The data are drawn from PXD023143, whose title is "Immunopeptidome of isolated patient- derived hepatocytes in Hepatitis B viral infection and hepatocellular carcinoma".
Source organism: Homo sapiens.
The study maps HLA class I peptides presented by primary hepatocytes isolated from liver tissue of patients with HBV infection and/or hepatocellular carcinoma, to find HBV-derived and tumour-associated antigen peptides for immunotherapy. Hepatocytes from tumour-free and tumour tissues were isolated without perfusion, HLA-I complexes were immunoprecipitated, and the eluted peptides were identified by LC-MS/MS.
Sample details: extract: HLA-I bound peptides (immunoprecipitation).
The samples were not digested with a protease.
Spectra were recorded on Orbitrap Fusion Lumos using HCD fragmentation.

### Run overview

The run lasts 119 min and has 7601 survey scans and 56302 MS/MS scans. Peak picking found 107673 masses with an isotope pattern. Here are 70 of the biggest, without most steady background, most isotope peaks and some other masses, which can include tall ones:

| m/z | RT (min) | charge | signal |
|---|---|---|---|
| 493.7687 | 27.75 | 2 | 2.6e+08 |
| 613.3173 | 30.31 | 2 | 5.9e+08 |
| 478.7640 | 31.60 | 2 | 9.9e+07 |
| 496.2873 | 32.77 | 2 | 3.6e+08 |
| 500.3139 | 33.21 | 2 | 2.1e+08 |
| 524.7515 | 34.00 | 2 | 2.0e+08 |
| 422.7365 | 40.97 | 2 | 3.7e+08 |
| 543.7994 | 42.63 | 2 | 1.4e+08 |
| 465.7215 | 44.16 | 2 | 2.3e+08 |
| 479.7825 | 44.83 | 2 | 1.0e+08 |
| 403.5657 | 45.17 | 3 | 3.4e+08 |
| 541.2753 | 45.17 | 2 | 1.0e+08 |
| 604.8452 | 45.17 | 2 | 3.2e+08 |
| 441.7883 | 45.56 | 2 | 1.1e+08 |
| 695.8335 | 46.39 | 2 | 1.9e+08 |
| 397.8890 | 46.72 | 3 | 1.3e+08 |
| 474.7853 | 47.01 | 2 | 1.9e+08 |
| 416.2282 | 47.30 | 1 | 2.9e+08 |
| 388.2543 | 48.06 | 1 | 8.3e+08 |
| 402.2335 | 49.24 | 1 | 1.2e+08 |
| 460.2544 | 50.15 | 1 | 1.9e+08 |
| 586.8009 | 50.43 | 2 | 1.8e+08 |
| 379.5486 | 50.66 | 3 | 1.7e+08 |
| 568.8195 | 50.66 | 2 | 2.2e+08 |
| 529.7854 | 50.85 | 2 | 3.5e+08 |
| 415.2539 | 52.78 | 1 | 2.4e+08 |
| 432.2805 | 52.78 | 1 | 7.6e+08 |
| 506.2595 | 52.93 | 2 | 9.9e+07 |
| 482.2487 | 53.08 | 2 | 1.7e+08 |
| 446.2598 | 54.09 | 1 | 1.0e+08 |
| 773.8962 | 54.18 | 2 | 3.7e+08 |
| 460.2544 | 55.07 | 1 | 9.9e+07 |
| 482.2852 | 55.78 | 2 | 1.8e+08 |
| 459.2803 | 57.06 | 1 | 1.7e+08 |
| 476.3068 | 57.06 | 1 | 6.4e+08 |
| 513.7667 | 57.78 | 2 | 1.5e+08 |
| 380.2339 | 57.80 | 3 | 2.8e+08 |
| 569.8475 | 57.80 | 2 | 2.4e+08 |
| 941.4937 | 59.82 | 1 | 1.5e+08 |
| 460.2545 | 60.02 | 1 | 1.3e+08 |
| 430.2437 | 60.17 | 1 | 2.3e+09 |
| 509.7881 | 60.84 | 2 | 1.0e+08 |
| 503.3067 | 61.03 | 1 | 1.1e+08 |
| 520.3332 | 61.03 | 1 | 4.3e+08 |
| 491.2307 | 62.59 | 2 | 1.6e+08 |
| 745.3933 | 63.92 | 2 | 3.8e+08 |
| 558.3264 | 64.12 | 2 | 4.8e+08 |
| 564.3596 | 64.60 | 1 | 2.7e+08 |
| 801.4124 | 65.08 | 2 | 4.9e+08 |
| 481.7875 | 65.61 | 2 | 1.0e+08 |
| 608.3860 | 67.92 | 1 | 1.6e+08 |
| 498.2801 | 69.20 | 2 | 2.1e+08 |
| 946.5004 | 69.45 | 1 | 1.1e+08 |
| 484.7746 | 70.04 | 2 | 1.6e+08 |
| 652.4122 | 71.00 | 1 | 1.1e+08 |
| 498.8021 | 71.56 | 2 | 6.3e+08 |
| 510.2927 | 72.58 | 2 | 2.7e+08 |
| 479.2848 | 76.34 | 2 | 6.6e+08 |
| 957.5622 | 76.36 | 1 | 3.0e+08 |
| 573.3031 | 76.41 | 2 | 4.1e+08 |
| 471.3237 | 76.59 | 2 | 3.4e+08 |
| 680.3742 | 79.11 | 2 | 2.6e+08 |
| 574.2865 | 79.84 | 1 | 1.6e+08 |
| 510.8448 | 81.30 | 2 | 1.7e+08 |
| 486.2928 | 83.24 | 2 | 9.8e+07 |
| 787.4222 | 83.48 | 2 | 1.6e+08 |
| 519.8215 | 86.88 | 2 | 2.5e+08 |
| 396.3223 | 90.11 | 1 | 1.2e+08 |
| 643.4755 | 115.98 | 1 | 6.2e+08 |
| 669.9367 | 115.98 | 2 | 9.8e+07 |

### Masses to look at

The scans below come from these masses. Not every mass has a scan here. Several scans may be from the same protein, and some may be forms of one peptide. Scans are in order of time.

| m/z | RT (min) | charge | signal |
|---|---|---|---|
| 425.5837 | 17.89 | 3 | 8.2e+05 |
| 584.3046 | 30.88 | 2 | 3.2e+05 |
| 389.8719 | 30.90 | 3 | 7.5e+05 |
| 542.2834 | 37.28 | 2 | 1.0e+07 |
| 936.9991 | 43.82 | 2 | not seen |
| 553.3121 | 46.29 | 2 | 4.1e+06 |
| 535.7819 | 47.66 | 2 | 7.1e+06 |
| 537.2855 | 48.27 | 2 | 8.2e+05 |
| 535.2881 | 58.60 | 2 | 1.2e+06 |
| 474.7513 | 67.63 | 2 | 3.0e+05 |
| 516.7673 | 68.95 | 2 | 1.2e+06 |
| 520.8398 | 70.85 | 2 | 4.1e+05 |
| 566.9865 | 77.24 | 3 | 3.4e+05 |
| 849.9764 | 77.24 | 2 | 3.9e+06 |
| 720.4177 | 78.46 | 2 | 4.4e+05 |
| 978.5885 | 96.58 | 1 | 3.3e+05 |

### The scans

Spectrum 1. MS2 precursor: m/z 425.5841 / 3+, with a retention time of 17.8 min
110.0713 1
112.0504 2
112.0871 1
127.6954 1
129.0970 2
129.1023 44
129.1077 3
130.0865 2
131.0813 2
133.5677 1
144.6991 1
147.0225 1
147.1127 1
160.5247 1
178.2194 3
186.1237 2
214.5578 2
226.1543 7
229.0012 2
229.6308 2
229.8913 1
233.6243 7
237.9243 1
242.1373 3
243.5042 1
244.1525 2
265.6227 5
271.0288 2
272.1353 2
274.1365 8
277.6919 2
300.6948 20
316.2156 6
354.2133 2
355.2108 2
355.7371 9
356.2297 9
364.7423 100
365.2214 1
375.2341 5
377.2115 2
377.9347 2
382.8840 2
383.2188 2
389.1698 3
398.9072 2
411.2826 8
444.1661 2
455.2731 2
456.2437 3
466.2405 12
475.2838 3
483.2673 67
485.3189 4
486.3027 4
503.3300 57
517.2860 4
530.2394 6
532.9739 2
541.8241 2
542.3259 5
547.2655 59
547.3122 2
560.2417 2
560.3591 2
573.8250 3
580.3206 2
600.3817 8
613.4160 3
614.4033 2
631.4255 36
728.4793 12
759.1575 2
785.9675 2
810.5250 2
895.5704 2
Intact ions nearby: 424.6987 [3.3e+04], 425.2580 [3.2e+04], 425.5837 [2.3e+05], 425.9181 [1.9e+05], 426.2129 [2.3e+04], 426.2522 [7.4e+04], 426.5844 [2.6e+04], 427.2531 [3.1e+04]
Rank 1: KM[Oxidation]RDPKSRLK
Confidence in the match: 0.99
What each peak is: [(112.0871, "imm R-17"), (129.1023, "y1-18"), (130.0865, "y1-17"), (147.1127, "y1"), (226.1543, "int. PK"), (265.6227, "b4-17^2"), (272.1353, "int. RD"), (274.1365, "b4^2"), (316.2156, "y5^2"), (355.7371, "y6-18^2"), (356.2297, "y6-17^2"), (364.7423, "y6^2"), (382.8840, "y9^3"), (383.2188, "y9^3 iso1"), (483.2673, "b4-64"), (485.3189, "y4-18"), (486.3027, "y4-17"), (503.3300, "y4"), (530.2394, "b4-17"), (541.8241, "y9-64^2"), (547.2655, "b4"), (573.8250, "y9^2"), (580.3206, "b5-64"), (613.4160, "y5-18"), (614.4033, "y5-17"), (631.4255, "y5"), (728.4793, "y6")]

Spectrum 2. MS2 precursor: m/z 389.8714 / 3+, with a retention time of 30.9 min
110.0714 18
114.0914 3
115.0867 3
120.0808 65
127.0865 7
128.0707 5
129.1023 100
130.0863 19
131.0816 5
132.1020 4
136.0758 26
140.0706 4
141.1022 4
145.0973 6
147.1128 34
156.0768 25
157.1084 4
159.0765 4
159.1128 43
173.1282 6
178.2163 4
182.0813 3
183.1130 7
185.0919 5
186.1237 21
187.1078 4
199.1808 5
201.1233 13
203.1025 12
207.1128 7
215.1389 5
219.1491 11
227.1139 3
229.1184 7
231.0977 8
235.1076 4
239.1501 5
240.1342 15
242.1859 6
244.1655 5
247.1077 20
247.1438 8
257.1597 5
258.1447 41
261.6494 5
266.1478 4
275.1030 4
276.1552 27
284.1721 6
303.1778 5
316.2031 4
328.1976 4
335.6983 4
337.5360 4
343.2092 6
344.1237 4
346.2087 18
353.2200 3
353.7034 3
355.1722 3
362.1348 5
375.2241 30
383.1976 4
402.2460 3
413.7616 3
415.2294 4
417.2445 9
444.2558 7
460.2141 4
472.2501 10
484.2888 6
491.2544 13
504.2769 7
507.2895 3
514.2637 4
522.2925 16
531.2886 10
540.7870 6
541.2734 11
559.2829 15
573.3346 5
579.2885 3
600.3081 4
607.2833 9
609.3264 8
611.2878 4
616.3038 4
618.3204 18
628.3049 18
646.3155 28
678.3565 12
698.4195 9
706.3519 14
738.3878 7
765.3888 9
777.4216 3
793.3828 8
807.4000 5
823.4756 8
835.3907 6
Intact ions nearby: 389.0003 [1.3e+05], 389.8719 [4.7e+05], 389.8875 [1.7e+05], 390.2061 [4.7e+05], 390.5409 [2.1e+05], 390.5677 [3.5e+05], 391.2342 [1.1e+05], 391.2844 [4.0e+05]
Rank 1: SVRESSFVEK
Confidence in the match: 0.99
What each peak is: [(120.0808, "imm F"), (129.1023, "y1-18"), (130.0863, "y1-17"), (147.1128, "y1"), (159.1128, "a2"), (187.1078, "b2"), (201.1233, "int. VE-28"), (207.1128, "int. SF-28"), (219.1491, "int. FV-28"), (229.1184, "int. VE"), (235.1076, "int. SF"), (247.1438, "int. FV"), (258.1447, "y2-18"), (261.6494, "y4^2"), (276.1552, "y2"), (343.2092, "b3"), (375.2241, "y3"), (444.2558, "a4"), (460.2141, "int. RESS"), (472.2501, "b4"), (491.2544, "y8^2"), (504.2769, "y4-18"), (522.2925, "y4"), (531.2886, "a5"), (540.7870, "y9^2"), (541.2734, "b5-18"), (559.2829, "b5"), (609.3264, "y5"), (618.3204, "a6"), (628.3049, "b6-18"), (646.3155, "b6"), (765.3888, "a7"), (793.3828, "b7")]

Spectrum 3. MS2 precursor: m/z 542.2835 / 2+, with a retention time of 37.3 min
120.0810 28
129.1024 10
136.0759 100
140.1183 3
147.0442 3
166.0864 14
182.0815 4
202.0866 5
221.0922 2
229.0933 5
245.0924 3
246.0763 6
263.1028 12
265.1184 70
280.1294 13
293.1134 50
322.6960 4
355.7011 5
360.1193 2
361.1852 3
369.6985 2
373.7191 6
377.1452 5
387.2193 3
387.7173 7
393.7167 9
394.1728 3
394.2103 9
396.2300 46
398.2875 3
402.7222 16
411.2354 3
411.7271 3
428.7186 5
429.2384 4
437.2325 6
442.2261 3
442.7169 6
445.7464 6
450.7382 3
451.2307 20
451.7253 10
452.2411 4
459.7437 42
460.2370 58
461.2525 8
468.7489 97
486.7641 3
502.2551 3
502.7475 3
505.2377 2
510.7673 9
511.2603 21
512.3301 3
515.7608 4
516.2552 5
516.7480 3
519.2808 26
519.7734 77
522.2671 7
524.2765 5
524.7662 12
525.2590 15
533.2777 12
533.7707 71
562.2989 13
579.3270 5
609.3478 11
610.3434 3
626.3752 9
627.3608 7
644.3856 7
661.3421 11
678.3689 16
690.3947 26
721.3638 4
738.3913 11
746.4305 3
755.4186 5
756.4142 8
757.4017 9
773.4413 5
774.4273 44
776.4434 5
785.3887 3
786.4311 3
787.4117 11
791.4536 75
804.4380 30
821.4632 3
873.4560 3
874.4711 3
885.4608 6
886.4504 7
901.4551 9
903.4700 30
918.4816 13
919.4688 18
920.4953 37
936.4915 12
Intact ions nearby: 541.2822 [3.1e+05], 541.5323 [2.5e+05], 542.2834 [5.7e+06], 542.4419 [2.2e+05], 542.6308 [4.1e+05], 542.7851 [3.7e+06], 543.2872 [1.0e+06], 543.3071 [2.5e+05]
Rank 1: YELRKNNF
Confidence in the match: 0.99
What each peak is: [(120.0810, "imm F"), (136.0759, "imm Y"), (166.0864, "y1"), (229.0933, "int. NN"), (263.1028, "y2-17"), (265.1184, "a2"), (280.1294, "y2"), (293.1134, "b2"), (377.1452, "y3-17"), (387.7173, "y6-17^2"), (393.7167, "b6-18^2"), (394.1728, "y3"), (394.2103, "b6-17^2"), (396.2300, "y6^2"), (398.2875, "int. LRK"), (402.7222, "b6^2"), (450.7382, "b7-18^2"), (451.2307, "b7-17^2"), (452.2411, "y7-17^2"), (459.7437, "b7^2"), (505.2377, "y4-17"), (512.3301, "int. LRKN"), (522.2671, "y4"), (533.2777, "prec-18^2"), (533.7707, "prec-17^2"), (562.2989, "b4"), (661.3421, "y5-17"), (678.3689, "y5"), (690.3947, "b5"), (774.4273, "y6-17"), (776.4434, "a6"), (786.4311, "b6-18"), (787.4117, "b6-17"), (791.4536, "y6"), (804.4380, "b6"), (901.4551, "b7-17"), (903.4700, "y7-17"), (918.4816, "b7"), (920.4953, "y7")]

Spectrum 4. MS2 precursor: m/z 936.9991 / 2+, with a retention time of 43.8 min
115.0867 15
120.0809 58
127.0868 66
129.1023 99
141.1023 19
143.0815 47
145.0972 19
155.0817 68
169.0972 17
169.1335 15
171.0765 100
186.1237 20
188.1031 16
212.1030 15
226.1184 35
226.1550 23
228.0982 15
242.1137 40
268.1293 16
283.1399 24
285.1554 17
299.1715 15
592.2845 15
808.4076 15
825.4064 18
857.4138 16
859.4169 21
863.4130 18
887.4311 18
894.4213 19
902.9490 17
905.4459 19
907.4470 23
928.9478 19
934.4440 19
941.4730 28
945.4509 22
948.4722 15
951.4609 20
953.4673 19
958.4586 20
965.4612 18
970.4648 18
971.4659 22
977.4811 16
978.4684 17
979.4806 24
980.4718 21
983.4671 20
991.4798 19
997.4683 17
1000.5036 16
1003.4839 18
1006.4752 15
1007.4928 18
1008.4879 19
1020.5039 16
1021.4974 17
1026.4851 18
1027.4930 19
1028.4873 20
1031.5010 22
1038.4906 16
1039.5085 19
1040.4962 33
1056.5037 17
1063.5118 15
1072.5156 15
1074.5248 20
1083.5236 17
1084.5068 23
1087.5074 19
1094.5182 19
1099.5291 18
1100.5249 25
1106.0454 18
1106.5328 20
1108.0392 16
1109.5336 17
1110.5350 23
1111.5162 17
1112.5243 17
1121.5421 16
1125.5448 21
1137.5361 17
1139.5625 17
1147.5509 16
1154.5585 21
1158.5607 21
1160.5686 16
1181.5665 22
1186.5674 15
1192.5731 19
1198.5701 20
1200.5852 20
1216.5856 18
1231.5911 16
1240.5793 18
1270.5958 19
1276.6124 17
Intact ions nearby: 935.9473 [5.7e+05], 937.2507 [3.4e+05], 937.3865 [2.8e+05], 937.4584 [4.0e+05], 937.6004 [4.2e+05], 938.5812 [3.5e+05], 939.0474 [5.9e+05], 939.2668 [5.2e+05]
Rank 1: no peptide assigned

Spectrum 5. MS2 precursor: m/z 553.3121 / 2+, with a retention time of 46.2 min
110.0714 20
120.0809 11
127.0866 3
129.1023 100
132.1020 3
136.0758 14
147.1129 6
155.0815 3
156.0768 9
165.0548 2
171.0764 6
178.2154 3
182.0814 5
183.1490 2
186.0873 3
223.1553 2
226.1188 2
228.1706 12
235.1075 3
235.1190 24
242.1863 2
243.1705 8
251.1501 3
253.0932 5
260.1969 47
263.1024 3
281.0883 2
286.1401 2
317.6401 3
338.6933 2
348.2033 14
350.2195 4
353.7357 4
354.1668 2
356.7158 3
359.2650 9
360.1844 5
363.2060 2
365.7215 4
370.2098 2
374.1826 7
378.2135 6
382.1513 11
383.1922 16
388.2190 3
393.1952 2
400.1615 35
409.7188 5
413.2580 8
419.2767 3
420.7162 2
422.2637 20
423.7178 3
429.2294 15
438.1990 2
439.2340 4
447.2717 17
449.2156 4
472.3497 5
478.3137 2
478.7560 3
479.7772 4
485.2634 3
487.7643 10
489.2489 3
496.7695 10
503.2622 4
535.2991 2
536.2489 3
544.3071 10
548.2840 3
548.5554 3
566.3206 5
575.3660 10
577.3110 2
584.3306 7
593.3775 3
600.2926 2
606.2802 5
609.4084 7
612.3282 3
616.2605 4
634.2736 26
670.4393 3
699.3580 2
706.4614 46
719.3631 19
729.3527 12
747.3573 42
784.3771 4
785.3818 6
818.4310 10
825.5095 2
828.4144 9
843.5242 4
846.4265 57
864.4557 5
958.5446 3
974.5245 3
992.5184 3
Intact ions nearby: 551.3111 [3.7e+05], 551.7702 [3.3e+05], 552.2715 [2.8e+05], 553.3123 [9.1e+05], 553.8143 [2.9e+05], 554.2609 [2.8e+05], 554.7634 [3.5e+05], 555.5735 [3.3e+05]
Rank 1: FDHPHIVKL
Confidence in the match: 0.99
What each peak is: [(110.0714, "imm H"), (120.0809, "imm F"), (132.1020, "y1"), (223.1553, "int. HI-28"), (228.1706, "int. VK"), (235.1075, "a2"), (235.1190, "int. HP"), (242.1863, "y2-18"), (243.1705, "y2-17"), (251.1501, "int. HI"), (253.0932, "int. DH"), (260.1969, "y2"), (263.1024, "b2"), (317.6401, "b5^2"), (348.2033, "int. PHI"), (350.2195, "int. HIV"), (353.7357, "y6^2"), (359.2650, "y3"), (374.1826, "b6^2"), (382.1513, "b3-18"), (400.1615, "b3"), (422.2637, "y7^2"), (423.7178, "b7^2"), (447.2717, "int. PHIV"), (472.3497, "y4"), (478.3137, "int. HIVK"), (478.7560, "b8-18^2"), (479.7772, "y8^2"), (485.2634, "int. HPHI"), (487.7643, "b8^2"), (544.3071, "prec-18^2"), (575.3660, "int. PHIVK"), (606.2802, "a5"), (609.4084, "y5"), (616.2605, "b5-18"), (634.2736, "b5"), (706.4614, "y6"), (719.3631, "a6"), (729.3527, "b6-18"), (747.3573, "b6"), (818.4310, "a7"), (828.4144, "b7-18"), (843.5242, "y7"), (846.4265, "b7"), (958.5446, "y8"), (974.5245, "b8")]

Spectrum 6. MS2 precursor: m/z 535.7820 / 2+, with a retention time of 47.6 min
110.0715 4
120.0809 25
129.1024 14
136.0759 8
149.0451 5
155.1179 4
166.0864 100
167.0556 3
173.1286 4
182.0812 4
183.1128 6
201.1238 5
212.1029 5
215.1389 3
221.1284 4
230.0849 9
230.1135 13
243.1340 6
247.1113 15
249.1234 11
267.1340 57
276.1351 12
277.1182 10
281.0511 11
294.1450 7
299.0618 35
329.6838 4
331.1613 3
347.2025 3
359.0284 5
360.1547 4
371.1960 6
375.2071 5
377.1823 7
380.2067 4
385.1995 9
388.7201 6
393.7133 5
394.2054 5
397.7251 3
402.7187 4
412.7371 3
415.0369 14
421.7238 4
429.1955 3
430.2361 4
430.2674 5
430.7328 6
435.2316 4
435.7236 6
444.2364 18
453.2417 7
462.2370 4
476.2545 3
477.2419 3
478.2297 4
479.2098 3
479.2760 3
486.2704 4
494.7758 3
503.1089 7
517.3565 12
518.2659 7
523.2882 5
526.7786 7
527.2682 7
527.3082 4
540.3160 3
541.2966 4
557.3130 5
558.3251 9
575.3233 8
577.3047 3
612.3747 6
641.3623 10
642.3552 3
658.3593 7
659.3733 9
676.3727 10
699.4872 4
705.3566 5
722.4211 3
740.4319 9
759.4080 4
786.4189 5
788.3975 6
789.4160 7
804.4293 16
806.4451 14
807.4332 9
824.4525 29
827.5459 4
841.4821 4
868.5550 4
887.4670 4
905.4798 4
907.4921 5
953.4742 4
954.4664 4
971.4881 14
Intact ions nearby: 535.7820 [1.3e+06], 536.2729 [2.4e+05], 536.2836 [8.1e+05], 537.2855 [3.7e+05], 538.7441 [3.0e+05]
Rank 1: VM[Oxidation]KSLTQTF
Confidence in the match: 0.99
What each peak is: [(120.0809, "imm F"), (166.0864, "y1"), (173.1286, "int. SL-28"), (183.1128, "b2-64"), (201.1238, "int. SL"), (212.1029, "int. TQ-18"), (215.1389, "int. LT"), (230.1135, "int. TQ"), (247.1113, "b2"), (249.1234, "y2-18"), (267.1340, "y2"), (329.6838, "b6-18^2"), (331.1613, "int. TQT"), (375.2071, "b3"), (377.1823, "y3-18"), (393.7133, "b7-18^2"), (394.2054, "b7-17^2"), (402.7187, "b7^2"), (430.2674, "int. KSLT"), (453.2417, "b8^2"), (462.2370, "b4"), (476.2545, "int. M[Oxidation]KSL"), (477.2419, "y8-18^2"), (478.2297, "y4-18"), (479.2098, "y4-17"), (526.7786, "prec-18^2"), (527.2682, "prec-17^2"), (557.3130, "b5-18"), (575.3233, "b5"), (612.3747, "b6-64"), (658.3593, "b6-18"), (676.3727, "b6"), (740.4319, "b7-64"), (786.4189, "b7-18"), (804.4293, "b7"), (806.4451, "y7-18"), (807.4332, "y7-17"), (824.4525, "y7"), (841.4821, "b8-64"), (887.4670, "b8-18"), (905.4798, "b8"), (907.4921, "y8-64"), (953.4742, "y8-18"), (954.4664, "y8-17"), (971.4881, "y8")]

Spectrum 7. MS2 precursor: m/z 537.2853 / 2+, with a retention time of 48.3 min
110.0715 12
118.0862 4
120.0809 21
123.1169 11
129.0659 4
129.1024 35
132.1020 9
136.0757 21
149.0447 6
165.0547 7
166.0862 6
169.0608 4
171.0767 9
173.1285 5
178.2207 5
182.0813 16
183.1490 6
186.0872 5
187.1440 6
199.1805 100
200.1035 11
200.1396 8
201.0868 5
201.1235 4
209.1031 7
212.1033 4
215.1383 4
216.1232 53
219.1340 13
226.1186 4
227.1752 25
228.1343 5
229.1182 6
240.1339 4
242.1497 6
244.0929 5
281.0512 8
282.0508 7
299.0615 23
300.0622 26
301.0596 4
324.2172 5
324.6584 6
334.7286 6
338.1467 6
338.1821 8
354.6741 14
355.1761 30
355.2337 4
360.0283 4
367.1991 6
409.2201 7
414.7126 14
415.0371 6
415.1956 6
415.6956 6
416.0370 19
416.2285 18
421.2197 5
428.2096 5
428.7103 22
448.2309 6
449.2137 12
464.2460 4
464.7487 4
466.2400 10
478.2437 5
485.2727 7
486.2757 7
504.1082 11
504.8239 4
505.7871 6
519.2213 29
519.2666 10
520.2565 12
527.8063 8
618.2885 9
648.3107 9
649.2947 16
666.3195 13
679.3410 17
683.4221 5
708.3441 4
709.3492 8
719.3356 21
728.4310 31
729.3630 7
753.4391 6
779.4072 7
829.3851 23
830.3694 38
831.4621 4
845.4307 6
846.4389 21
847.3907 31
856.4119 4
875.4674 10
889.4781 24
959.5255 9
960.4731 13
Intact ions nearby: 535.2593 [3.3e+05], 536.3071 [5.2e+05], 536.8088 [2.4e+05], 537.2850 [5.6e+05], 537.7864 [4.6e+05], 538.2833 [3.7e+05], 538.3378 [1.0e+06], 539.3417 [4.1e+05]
Rank 1: LLQTVHAEY
Confidence in the match: 0.99
What each peak is: [(110.0715, "imm H"), (136.0757, "imm Y"), (182.0813, "y1"), (199.1805, "a2"), (227.1752, "b2"), (338.1467, "int. HAE"), (338.1821, "int. TVH"), (355.2337, "b3"), (409.2201, "int. TVHA"), (415.1956, "y7-18^2"), (415.6956, "y7-18^2 iso1"), (466.2400, "int. QTVH"), (519.2213, "y4"), (618.2885, "y5"), (719.3356, "y6"), (829.3851, "y7-18"), (830.3694, "y7-17"), (847.3907, "y7"), (875.4674, "b8-17"), (960.4731, "y8")]

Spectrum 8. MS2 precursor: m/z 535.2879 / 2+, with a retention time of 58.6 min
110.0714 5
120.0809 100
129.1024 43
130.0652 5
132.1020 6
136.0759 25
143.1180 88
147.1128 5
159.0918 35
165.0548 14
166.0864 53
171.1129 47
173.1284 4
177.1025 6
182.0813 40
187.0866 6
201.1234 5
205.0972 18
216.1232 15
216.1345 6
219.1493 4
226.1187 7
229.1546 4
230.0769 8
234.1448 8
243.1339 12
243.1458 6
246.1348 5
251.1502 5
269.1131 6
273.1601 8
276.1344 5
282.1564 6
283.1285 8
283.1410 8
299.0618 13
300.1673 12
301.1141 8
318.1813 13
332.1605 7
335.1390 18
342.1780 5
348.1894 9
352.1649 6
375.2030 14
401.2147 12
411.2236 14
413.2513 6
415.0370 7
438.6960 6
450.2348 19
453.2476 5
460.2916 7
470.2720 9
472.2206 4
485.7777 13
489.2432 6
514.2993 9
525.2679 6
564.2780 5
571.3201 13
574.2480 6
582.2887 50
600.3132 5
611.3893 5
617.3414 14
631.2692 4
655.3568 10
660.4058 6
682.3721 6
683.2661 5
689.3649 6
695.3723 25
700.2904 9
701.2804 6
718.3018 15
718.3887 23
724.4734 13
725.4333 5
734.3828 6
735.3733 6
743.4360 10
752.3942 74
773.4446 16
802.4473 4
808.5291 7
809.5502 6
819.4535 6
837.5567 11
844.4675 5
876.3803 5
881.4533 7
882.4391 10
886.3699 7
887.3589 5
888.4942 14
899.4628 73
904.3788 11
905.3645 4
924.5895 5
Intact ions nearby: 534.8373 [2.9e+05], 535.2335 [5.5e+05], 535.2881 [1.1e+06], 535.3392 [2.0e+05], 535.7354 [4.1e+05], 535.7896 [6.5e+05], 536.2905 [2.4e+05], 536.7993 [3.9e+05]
Rank 1: AVFGLGNKTY
Confidence in the match: 0.99
What each peak is: [(120.0809, "imm F"), (136.0759, "imm Y"), (143.1180, "a2"), (171.1129, "b2"), (177.1025, "int. FG-28"), (182.0813, "y1"), (205.0972, "int. FG"), (243.1458, "int. NK"), (283.1285, "y2"), (300.1673, "b3-18"), (318.1813, "b3"), (342.1780, "int. GLGN"), (348.1894, "y6^2"), (375.2030, "b4"), (401.2147, "int. GNKT"), (411.2236, "y3"), (413.2513, "int. LGNK"), (450.2348, "y8^2"), (470.2720, "b5-18"), (525.2679, "y4"), (564.2780, "y5-18"), (582.2887, "y5"), (695.3723, "y6"), (734.3828, "y7-18"), (735.3733, "y7-17"), (752.3942, "y7"), (881.4533, "y8-18"), (882.4391, "y8-17"), (888.4942, "b9"), (899.4628, "y8")]
Another precursor seems to contribute: RLLEVLISK (2+, m/z 535.85): y1 147.1128, y2 234.1448, b5 611.3893, b6 724.4734, b7 837.5567, b8 924.5895

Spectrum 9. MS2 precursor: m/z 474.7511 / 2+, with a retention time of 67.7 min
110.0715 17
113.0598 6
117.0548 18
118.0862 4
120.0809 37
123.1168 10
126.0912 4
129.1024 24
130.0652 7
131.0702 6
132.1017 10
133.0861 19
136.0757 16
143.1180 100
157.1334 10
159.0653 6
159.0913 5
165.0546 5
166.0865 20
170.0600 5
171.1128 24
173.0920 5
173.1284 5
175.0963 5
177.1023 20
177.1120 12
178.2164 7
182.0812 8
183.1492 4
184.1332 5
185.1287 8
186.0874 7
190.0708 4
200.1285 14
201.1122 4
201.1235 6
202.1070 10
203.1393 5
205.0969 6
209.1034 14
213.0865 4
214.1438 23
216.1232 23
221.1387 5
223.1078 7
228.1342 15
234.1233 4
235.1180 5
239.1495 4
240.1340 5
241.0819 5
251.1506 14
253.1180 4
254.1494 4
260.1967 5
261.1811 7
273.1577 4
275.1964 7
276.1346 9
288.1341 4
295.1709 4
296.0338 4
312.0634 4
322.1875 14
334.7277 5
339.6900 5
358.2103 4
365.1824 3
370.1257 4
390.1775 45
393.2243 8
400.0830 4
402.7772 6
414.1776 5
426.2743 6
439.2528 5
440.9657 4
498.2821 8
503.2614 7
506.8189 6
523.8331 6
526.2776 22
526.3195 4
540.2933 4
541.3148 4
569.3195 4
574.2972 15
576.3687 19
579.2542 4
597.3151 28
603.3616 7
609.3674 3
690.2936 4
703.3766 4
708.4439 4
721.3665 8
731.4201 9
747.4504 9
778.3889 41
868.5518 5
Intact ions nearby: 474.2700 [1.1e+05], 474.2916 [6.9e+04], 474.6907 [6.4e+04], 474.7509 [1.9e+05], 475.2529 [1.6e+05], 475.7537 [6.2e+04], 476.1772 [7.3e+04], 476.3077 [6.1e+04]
Rank 1: GLGFAIHAY
Confidence in the match: 0.99
What each peak is: [(110.0715, "imm H"), (120.0809, "imm F"), (136.0757, "imm Y"), (143.1180, "a2"), (171.1128, "b2"), (182.0812, "y1"), (228.1342, "b3"), (253.1180, "y2"), (276.1346, "int. GFA"), (322.1875, "int. AIH"), (339.6900, "b7-18^2"), (390.1775, "y3"), (393.2243, "int. AIHA"), (503.2614, "y4"), (541.3148, "b6-18"), (574.2972, "y5"), (721.3665, "y6"), (778.3889, "y7")]

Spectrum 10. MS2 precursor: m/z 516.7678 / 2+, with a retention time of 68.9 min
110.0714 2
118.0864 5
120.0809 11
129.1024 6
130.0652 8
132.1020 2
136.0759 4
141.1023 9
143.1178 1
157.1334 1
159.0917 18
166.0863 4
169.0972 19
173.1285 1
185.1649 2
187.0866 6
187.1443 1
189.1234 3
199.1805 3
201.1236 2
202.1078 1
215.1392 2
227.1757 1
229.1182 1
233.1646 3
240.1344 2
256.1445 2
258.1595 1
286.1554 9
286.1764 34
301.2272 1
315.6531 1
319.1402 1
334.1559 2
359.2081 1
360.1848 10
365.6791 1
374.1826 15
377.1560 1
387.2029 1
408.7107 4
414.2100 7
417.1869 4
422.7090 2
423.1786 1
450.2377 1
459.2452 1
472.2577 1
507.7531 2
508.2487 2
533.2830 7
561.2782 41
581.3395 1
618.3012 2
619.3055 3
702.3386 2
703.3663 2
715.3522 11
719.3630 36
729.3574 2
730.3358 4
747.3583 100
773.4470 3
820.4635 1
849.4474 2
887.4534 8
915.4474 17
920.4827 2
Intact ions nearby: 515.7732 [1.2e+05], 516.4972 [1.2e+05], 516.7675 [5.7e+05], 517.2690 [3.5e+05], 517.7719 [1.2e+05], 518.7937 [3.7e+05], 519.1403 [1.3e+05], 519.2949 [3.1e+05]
Rank 1: REQFWPAV
Confidence in the match: 0.99
What each peak is: [(118.0864, "y1"), (120.0809, "imm F"), (141.1023, "int. PA-28"), (159.0917, "imm W"), (169.0972, "int. PA"), (189.1234, "y2"), (258.1595, "a2"), (286.1764, "y3"), (334.1559, "int. FW"), (374.1826, "b5^2"), (414.2100, "b3"), (422.7090, "b6^2"), (472.2577, "y4"), (508.2487, "prec-17^2"), (533.2830, "a4"), (561.2782, "b4"), (719.3630, "a5"), (730.3358, "b5-17"), (747.3583, "b5"), (887.4534, "a7"), (915.4474, "b7")]

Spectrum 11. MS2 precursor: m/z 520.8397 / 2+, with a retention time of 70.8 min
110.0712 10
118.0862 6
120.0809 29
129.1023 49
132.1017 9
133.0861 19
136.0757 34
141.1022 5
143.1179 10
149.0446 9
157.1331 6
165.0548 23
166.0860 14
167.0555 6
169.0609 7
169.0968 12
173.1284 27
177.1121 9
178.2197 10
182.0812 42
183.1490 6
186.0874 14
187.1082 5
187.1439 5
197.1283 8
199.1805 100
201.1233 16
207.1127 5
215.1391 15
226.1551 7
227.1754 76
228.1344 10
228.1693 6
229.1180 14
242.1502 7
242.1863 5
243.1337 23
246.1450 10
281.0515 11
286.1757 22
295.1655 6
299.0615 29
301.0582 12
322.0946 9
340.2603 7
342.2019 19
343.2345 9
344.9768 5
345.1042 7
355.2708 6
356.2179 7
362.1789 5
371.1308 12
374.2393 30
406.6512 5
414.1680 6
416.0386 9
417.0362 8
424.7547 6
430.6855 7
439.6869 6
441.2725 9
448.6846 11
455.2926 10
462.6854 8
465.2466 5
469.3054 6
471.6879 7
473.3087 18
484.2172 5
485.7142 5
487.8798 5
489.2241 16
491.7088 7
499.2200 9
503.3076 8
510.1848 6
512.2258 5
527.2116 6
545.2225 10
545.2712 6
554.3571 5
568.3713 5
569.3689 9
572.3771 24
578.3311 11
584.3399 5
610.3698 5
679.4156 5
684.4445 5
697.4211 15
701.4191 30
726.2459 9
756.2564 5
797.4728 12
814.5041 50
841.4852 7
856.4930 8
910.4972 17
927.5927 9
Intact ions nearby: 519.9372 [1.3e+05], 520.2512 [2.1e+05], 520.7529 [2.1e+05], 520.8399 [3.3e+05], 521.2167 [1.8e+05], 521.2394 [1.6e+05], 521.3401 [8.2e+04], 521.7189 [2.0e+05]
Rank 1: LLLEVVKQV
Confidence in the match: 0.99
What each peak is: [(118.0862, "y1"), (199.1805, "a2"), (227.1754, "b2"), (228.1344, "y2-18"), (229.1180, "y2-17"), (246.1450, "y2"), (340.2603, "b3"), (342.2019, "int. LEV"), (356.2179, "int. LLE"), (374.2393, "y3"), (441.2725, "int. LEVV"), (455.2926, "y8-18^2"), (469.3054, "b4"), (473.3087, "y4"), (568.3713, "b5"), (572.3771, "y5"), (701.4191, "y6"), (797.4728, "y7-17"), (814.5041, "y7"), (927.5927, "y8")]

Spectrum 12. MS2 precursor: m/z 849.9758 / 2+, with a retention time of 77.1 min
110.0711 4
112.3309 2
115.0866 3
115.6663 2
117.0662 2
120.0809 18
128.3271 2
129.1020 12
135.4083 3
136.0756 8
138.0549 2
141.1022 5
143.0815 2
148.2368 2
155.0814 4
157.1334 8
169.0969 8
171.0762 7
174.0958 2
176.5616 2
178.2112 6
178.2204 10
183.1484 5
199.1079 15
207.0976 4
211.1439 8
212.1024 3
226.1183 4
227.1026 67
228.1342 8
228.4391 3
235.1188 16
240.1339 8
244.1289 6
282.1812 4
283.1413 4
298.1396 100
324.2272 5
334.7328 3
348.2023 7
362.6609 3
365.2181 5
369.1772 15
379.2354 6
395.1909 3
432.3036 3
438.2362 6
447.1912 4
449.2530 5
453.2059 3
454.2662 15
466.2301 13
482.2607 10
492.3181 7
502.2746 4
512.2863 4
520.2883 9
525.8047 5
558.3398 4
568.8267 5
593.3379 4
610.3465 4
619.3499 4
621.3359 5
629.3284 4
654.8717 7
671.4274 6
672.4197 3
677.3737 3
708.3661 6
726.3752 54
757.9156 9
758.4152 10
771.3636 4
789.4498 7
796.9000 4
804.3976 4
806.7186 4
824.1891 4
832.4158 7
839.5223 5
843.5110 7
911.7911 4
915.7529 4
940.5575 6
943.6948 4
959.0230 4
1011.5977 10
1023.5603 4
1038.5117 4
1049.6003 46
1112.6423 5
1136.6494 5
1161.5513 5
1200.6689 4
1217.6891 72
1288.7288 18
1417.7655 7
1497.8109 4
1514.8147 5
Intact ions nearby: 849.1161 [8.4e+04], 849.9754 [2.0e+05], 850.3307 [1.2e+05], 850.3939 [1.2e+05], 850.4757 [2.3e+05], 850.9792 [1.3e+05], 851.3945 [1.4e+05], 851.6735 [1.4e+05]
Rank 1: ALPEAPAPLLPHITATS
Confidence in the match: 0.99
What each peak is: [(110.0711, "imm H"), (157.1334, "a2"), (207.0976, "y2"), (240.1339, "int. APA"), (282.1812, "b3"), (298.1396, "int. PEA"), (324.2272, "int. PLL"), (348.2023, "int. LPH"), (369.1772, "int. EAPA"), (379.2354, "int. PAPL"), (395.1909, "int. PEAP"), (449.2530, "int. PHIT"), (454.2662, "a5"), (466.2301, "int. PEAPA"), (482.2607, "b5"), (492.3181, "int. PAPLL"), (520.2883, "int. PHITA"), (558.3398, "int. PLLPH"), (621.3359, "int. PHITAT"), (629.3284, "y6"), (671.4274, "int. PLLPHI"), (708.3661, "y7-18"), (726.3752, "y7"), (757.9156, "y15^2"), (758.4152, "y15^2 iso1"), (1049.6003, "y10"), (1217.6891, "y12"), (1288.7288, "y13"), (1417.7655, "y14"), (1514.8147, "y15")]

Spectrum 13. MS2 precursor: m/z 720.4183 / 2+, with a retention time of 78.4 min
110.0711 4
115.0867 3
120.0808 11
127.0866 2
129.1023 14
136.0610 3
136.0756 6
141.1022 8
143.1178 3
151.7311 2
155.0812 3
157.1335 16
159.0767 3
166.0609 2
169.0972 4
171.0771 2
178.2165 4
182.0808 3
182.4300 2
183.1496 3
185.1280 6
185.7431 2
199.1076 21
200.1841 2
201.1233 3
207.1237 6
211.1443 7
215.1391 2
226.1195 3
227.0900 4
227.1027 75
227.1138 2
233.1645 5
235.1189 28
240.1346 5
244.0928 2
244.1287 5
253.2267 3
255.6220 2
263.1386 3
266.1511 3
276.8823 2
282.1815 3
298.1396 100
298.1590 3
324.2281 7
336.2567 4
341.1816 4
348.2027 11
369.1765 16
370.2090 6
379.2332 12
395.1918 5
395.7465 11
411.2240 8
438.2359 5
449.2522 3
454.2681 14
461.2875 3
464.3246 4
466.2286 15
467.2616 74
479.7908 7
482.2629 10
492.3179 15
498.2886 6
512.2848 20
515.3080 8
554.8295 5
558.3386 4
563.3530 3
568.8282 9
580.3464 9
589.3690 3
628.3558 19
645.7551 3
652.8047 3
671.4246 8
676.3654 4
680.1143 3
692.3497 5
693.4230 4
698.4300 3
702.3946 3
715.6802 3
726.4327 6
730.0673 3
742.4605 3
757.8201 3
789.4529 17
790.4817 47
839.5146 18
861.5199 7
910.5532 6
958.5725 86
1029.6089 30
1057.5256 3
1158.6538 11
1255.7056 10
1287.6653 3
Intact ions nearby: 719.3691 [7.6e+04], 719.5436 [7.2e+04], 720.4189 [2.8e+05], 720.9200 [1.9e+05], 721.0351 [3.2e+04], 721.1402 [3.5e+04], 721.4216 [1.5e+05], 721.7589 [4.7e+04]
Relative to scan 12, the neutral mass is about 259.12 Da lighter. Shared peaks include that scan's b3 and b5. Moved by the same mass: that scan's y6 to 370.2090 (y3 here), y7 to 467.2616 (y4 here), y10 to 790.4817 (y7 here), y12 to 958.5725 (y9 here), y13 to 1029.6089 (y10 here).
Rank 1: ALPEAPAPLLPHIT
Confidence in the match: 0.99
What each peak is: [(110.0711, "imm H"), (157.1335, "a2"), (185.1280, "b2"), (215.1391, "y2-18"), (240.1346, "int. APA"), (266.1511, "int. PAP"), (282.1815, "b3"), (298.1396, "int. PEA"), (324.2281, "int. PLL"), (348.2027, "int. LPH"), (369.1765, "int. EAPA"), (370.2090, "y3"), (379.2332, "int. PAPL"), (395.1918, "int. PEAP"), (395.7465, "y7^2"), (411.2240, "b4"), (449.2522, "y4-18"), (454.2681, "a5"), (461.2875, "int. LLPH"), (466.2286, "int. PEAPA"), (467.2616, "y4"), (479.7908, "y9^2"), (482.2629, "b5"), (492.3179, "int. PAPLL"), (515.3080, "y10^2"), (558.3386, "int. PLLPH"), (580.3464, "y5"), (589.3690, "int. PAPLLP"), (628.3558, "y12^2"), (671.4246, "int. PLLPHI"), (693.4230, "y6"), (790.4817, "y7"), (861.5199, "y8"), (958.5725, "y9"), (1029.6089, "y10"), (1158.6538, "y11"), (1255.7056, "y12")]

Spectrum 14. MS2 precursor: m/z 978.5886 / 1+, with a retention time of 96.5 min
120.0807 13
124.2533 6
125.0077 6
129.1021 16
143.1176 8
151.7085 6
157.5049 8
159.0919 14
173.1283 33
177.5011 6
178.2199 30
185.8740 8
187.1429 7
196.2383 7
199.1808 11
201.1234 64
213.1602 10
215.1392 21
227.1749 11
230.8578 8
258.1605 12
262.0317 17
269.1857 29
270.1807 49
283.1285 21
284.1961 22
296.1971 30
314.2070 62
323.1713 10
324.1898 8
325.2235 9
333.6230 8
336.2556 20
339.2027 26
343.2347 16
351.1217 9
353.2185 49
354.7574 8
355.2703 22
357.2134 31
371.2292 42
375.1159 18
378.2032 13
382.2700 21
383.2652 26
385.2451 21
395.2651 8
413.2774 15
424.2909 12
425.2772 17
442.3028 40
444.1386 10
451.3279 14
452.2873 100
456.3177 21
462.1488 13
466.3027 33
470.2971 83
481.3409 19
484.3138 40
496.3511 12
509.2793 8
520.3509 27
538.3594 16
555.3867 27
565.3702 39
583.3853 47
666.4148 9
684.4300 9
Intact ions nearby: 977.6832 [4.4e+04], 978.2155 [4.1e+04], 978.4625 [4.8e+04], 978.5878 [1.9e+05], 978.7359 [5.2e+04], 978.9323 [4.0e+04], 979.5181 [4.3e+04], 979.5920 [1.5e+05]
Rank 1: SLIVGLLTY
Confidence in the match: 0.99
What each peak is: [(173.1283, "a2"), (201.1234, "b2"), (270.1807, "int. IVG"), (283.1285, "y2"), (284.1961, "int. GLL"), (314.2070, "b3"), (378.2032, "y3-18"), (383.2652, "int. LIVG"), (385.2451, "int. GLLT"), (395.2651, "b4-18"), (413.2774, "b4"), (442.3028, "a5"), (452.2873, "b5-18"), (470.2971, "b5"), (555.3867, "a6"), (565.3702, "b6-18"), (583.3853, "b6")]

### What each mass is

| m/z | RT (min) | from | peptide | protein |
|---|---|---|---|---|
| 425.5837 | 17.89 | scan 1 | KM[Oxidation]RDPKSRLK | LOXL4 |
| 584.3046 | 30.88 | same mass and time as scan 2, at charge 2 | SVRESSFVEK | POR |
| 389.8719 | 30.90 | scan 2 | SVRESSFVEK | POR |
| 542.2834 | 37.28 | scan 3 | YELRKNNF | RPL11 |
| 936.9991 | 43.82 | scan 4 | unknown | - |
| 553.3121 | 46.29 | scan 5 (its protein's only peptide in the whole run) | FDHPHIVKL | PTK2 (rests on one peptide) |
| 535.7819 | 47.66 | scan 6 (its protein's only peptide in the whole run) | VM[Oxidation]KSLTQTF | DNTTIP2 (rests on one peptide) |
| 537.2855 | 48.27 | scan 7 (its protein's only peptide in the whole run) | LLQTVHAEY | KHDC4 (rests on one peptide) |
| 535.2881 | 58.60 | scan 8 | AVFGLGNKTY | POR |
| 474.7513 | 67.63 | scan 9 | GLGFAIHAY | LOXL4 |
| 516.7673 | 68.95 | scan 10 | REQFWPAV | POR |
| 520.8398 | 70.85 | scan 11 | LLLEVVKQV | NBEAL1 |
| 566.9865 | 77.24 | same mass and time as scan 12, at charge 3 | ALPEAPAPLLPHITATS | BCL2L13 |
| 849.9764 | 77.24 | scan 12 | ALPEAPAPLLPHITATS | BCL2L13 |
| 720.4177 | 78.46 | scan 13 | ALPEAPAPLLPHIT | BCL2L13 |
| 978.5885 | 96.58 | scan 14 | SLIVGLLTY | POR |

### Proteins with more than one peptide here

- Scans 1 and 9: 2 peptides of Lysyl oxidase homolog 4 (LOXL4, Q96JB6). These scans cover residues 227-236 and 467-475 of its 756 residues.
- Scans 2, 8, 10 and 14: 4 peptides of NADPH--cytochrome P450 reductase (POR, P16435). These scans cover residues 32-40, 63-72, 169-178 and 220-227 of its 677 residues.
- Scans 12 and 13: 2 peptides of Bcl-2-like protein 13 (BCL2L13, Q9BXK5). These scans cover residues 337-353 of its 485 residues.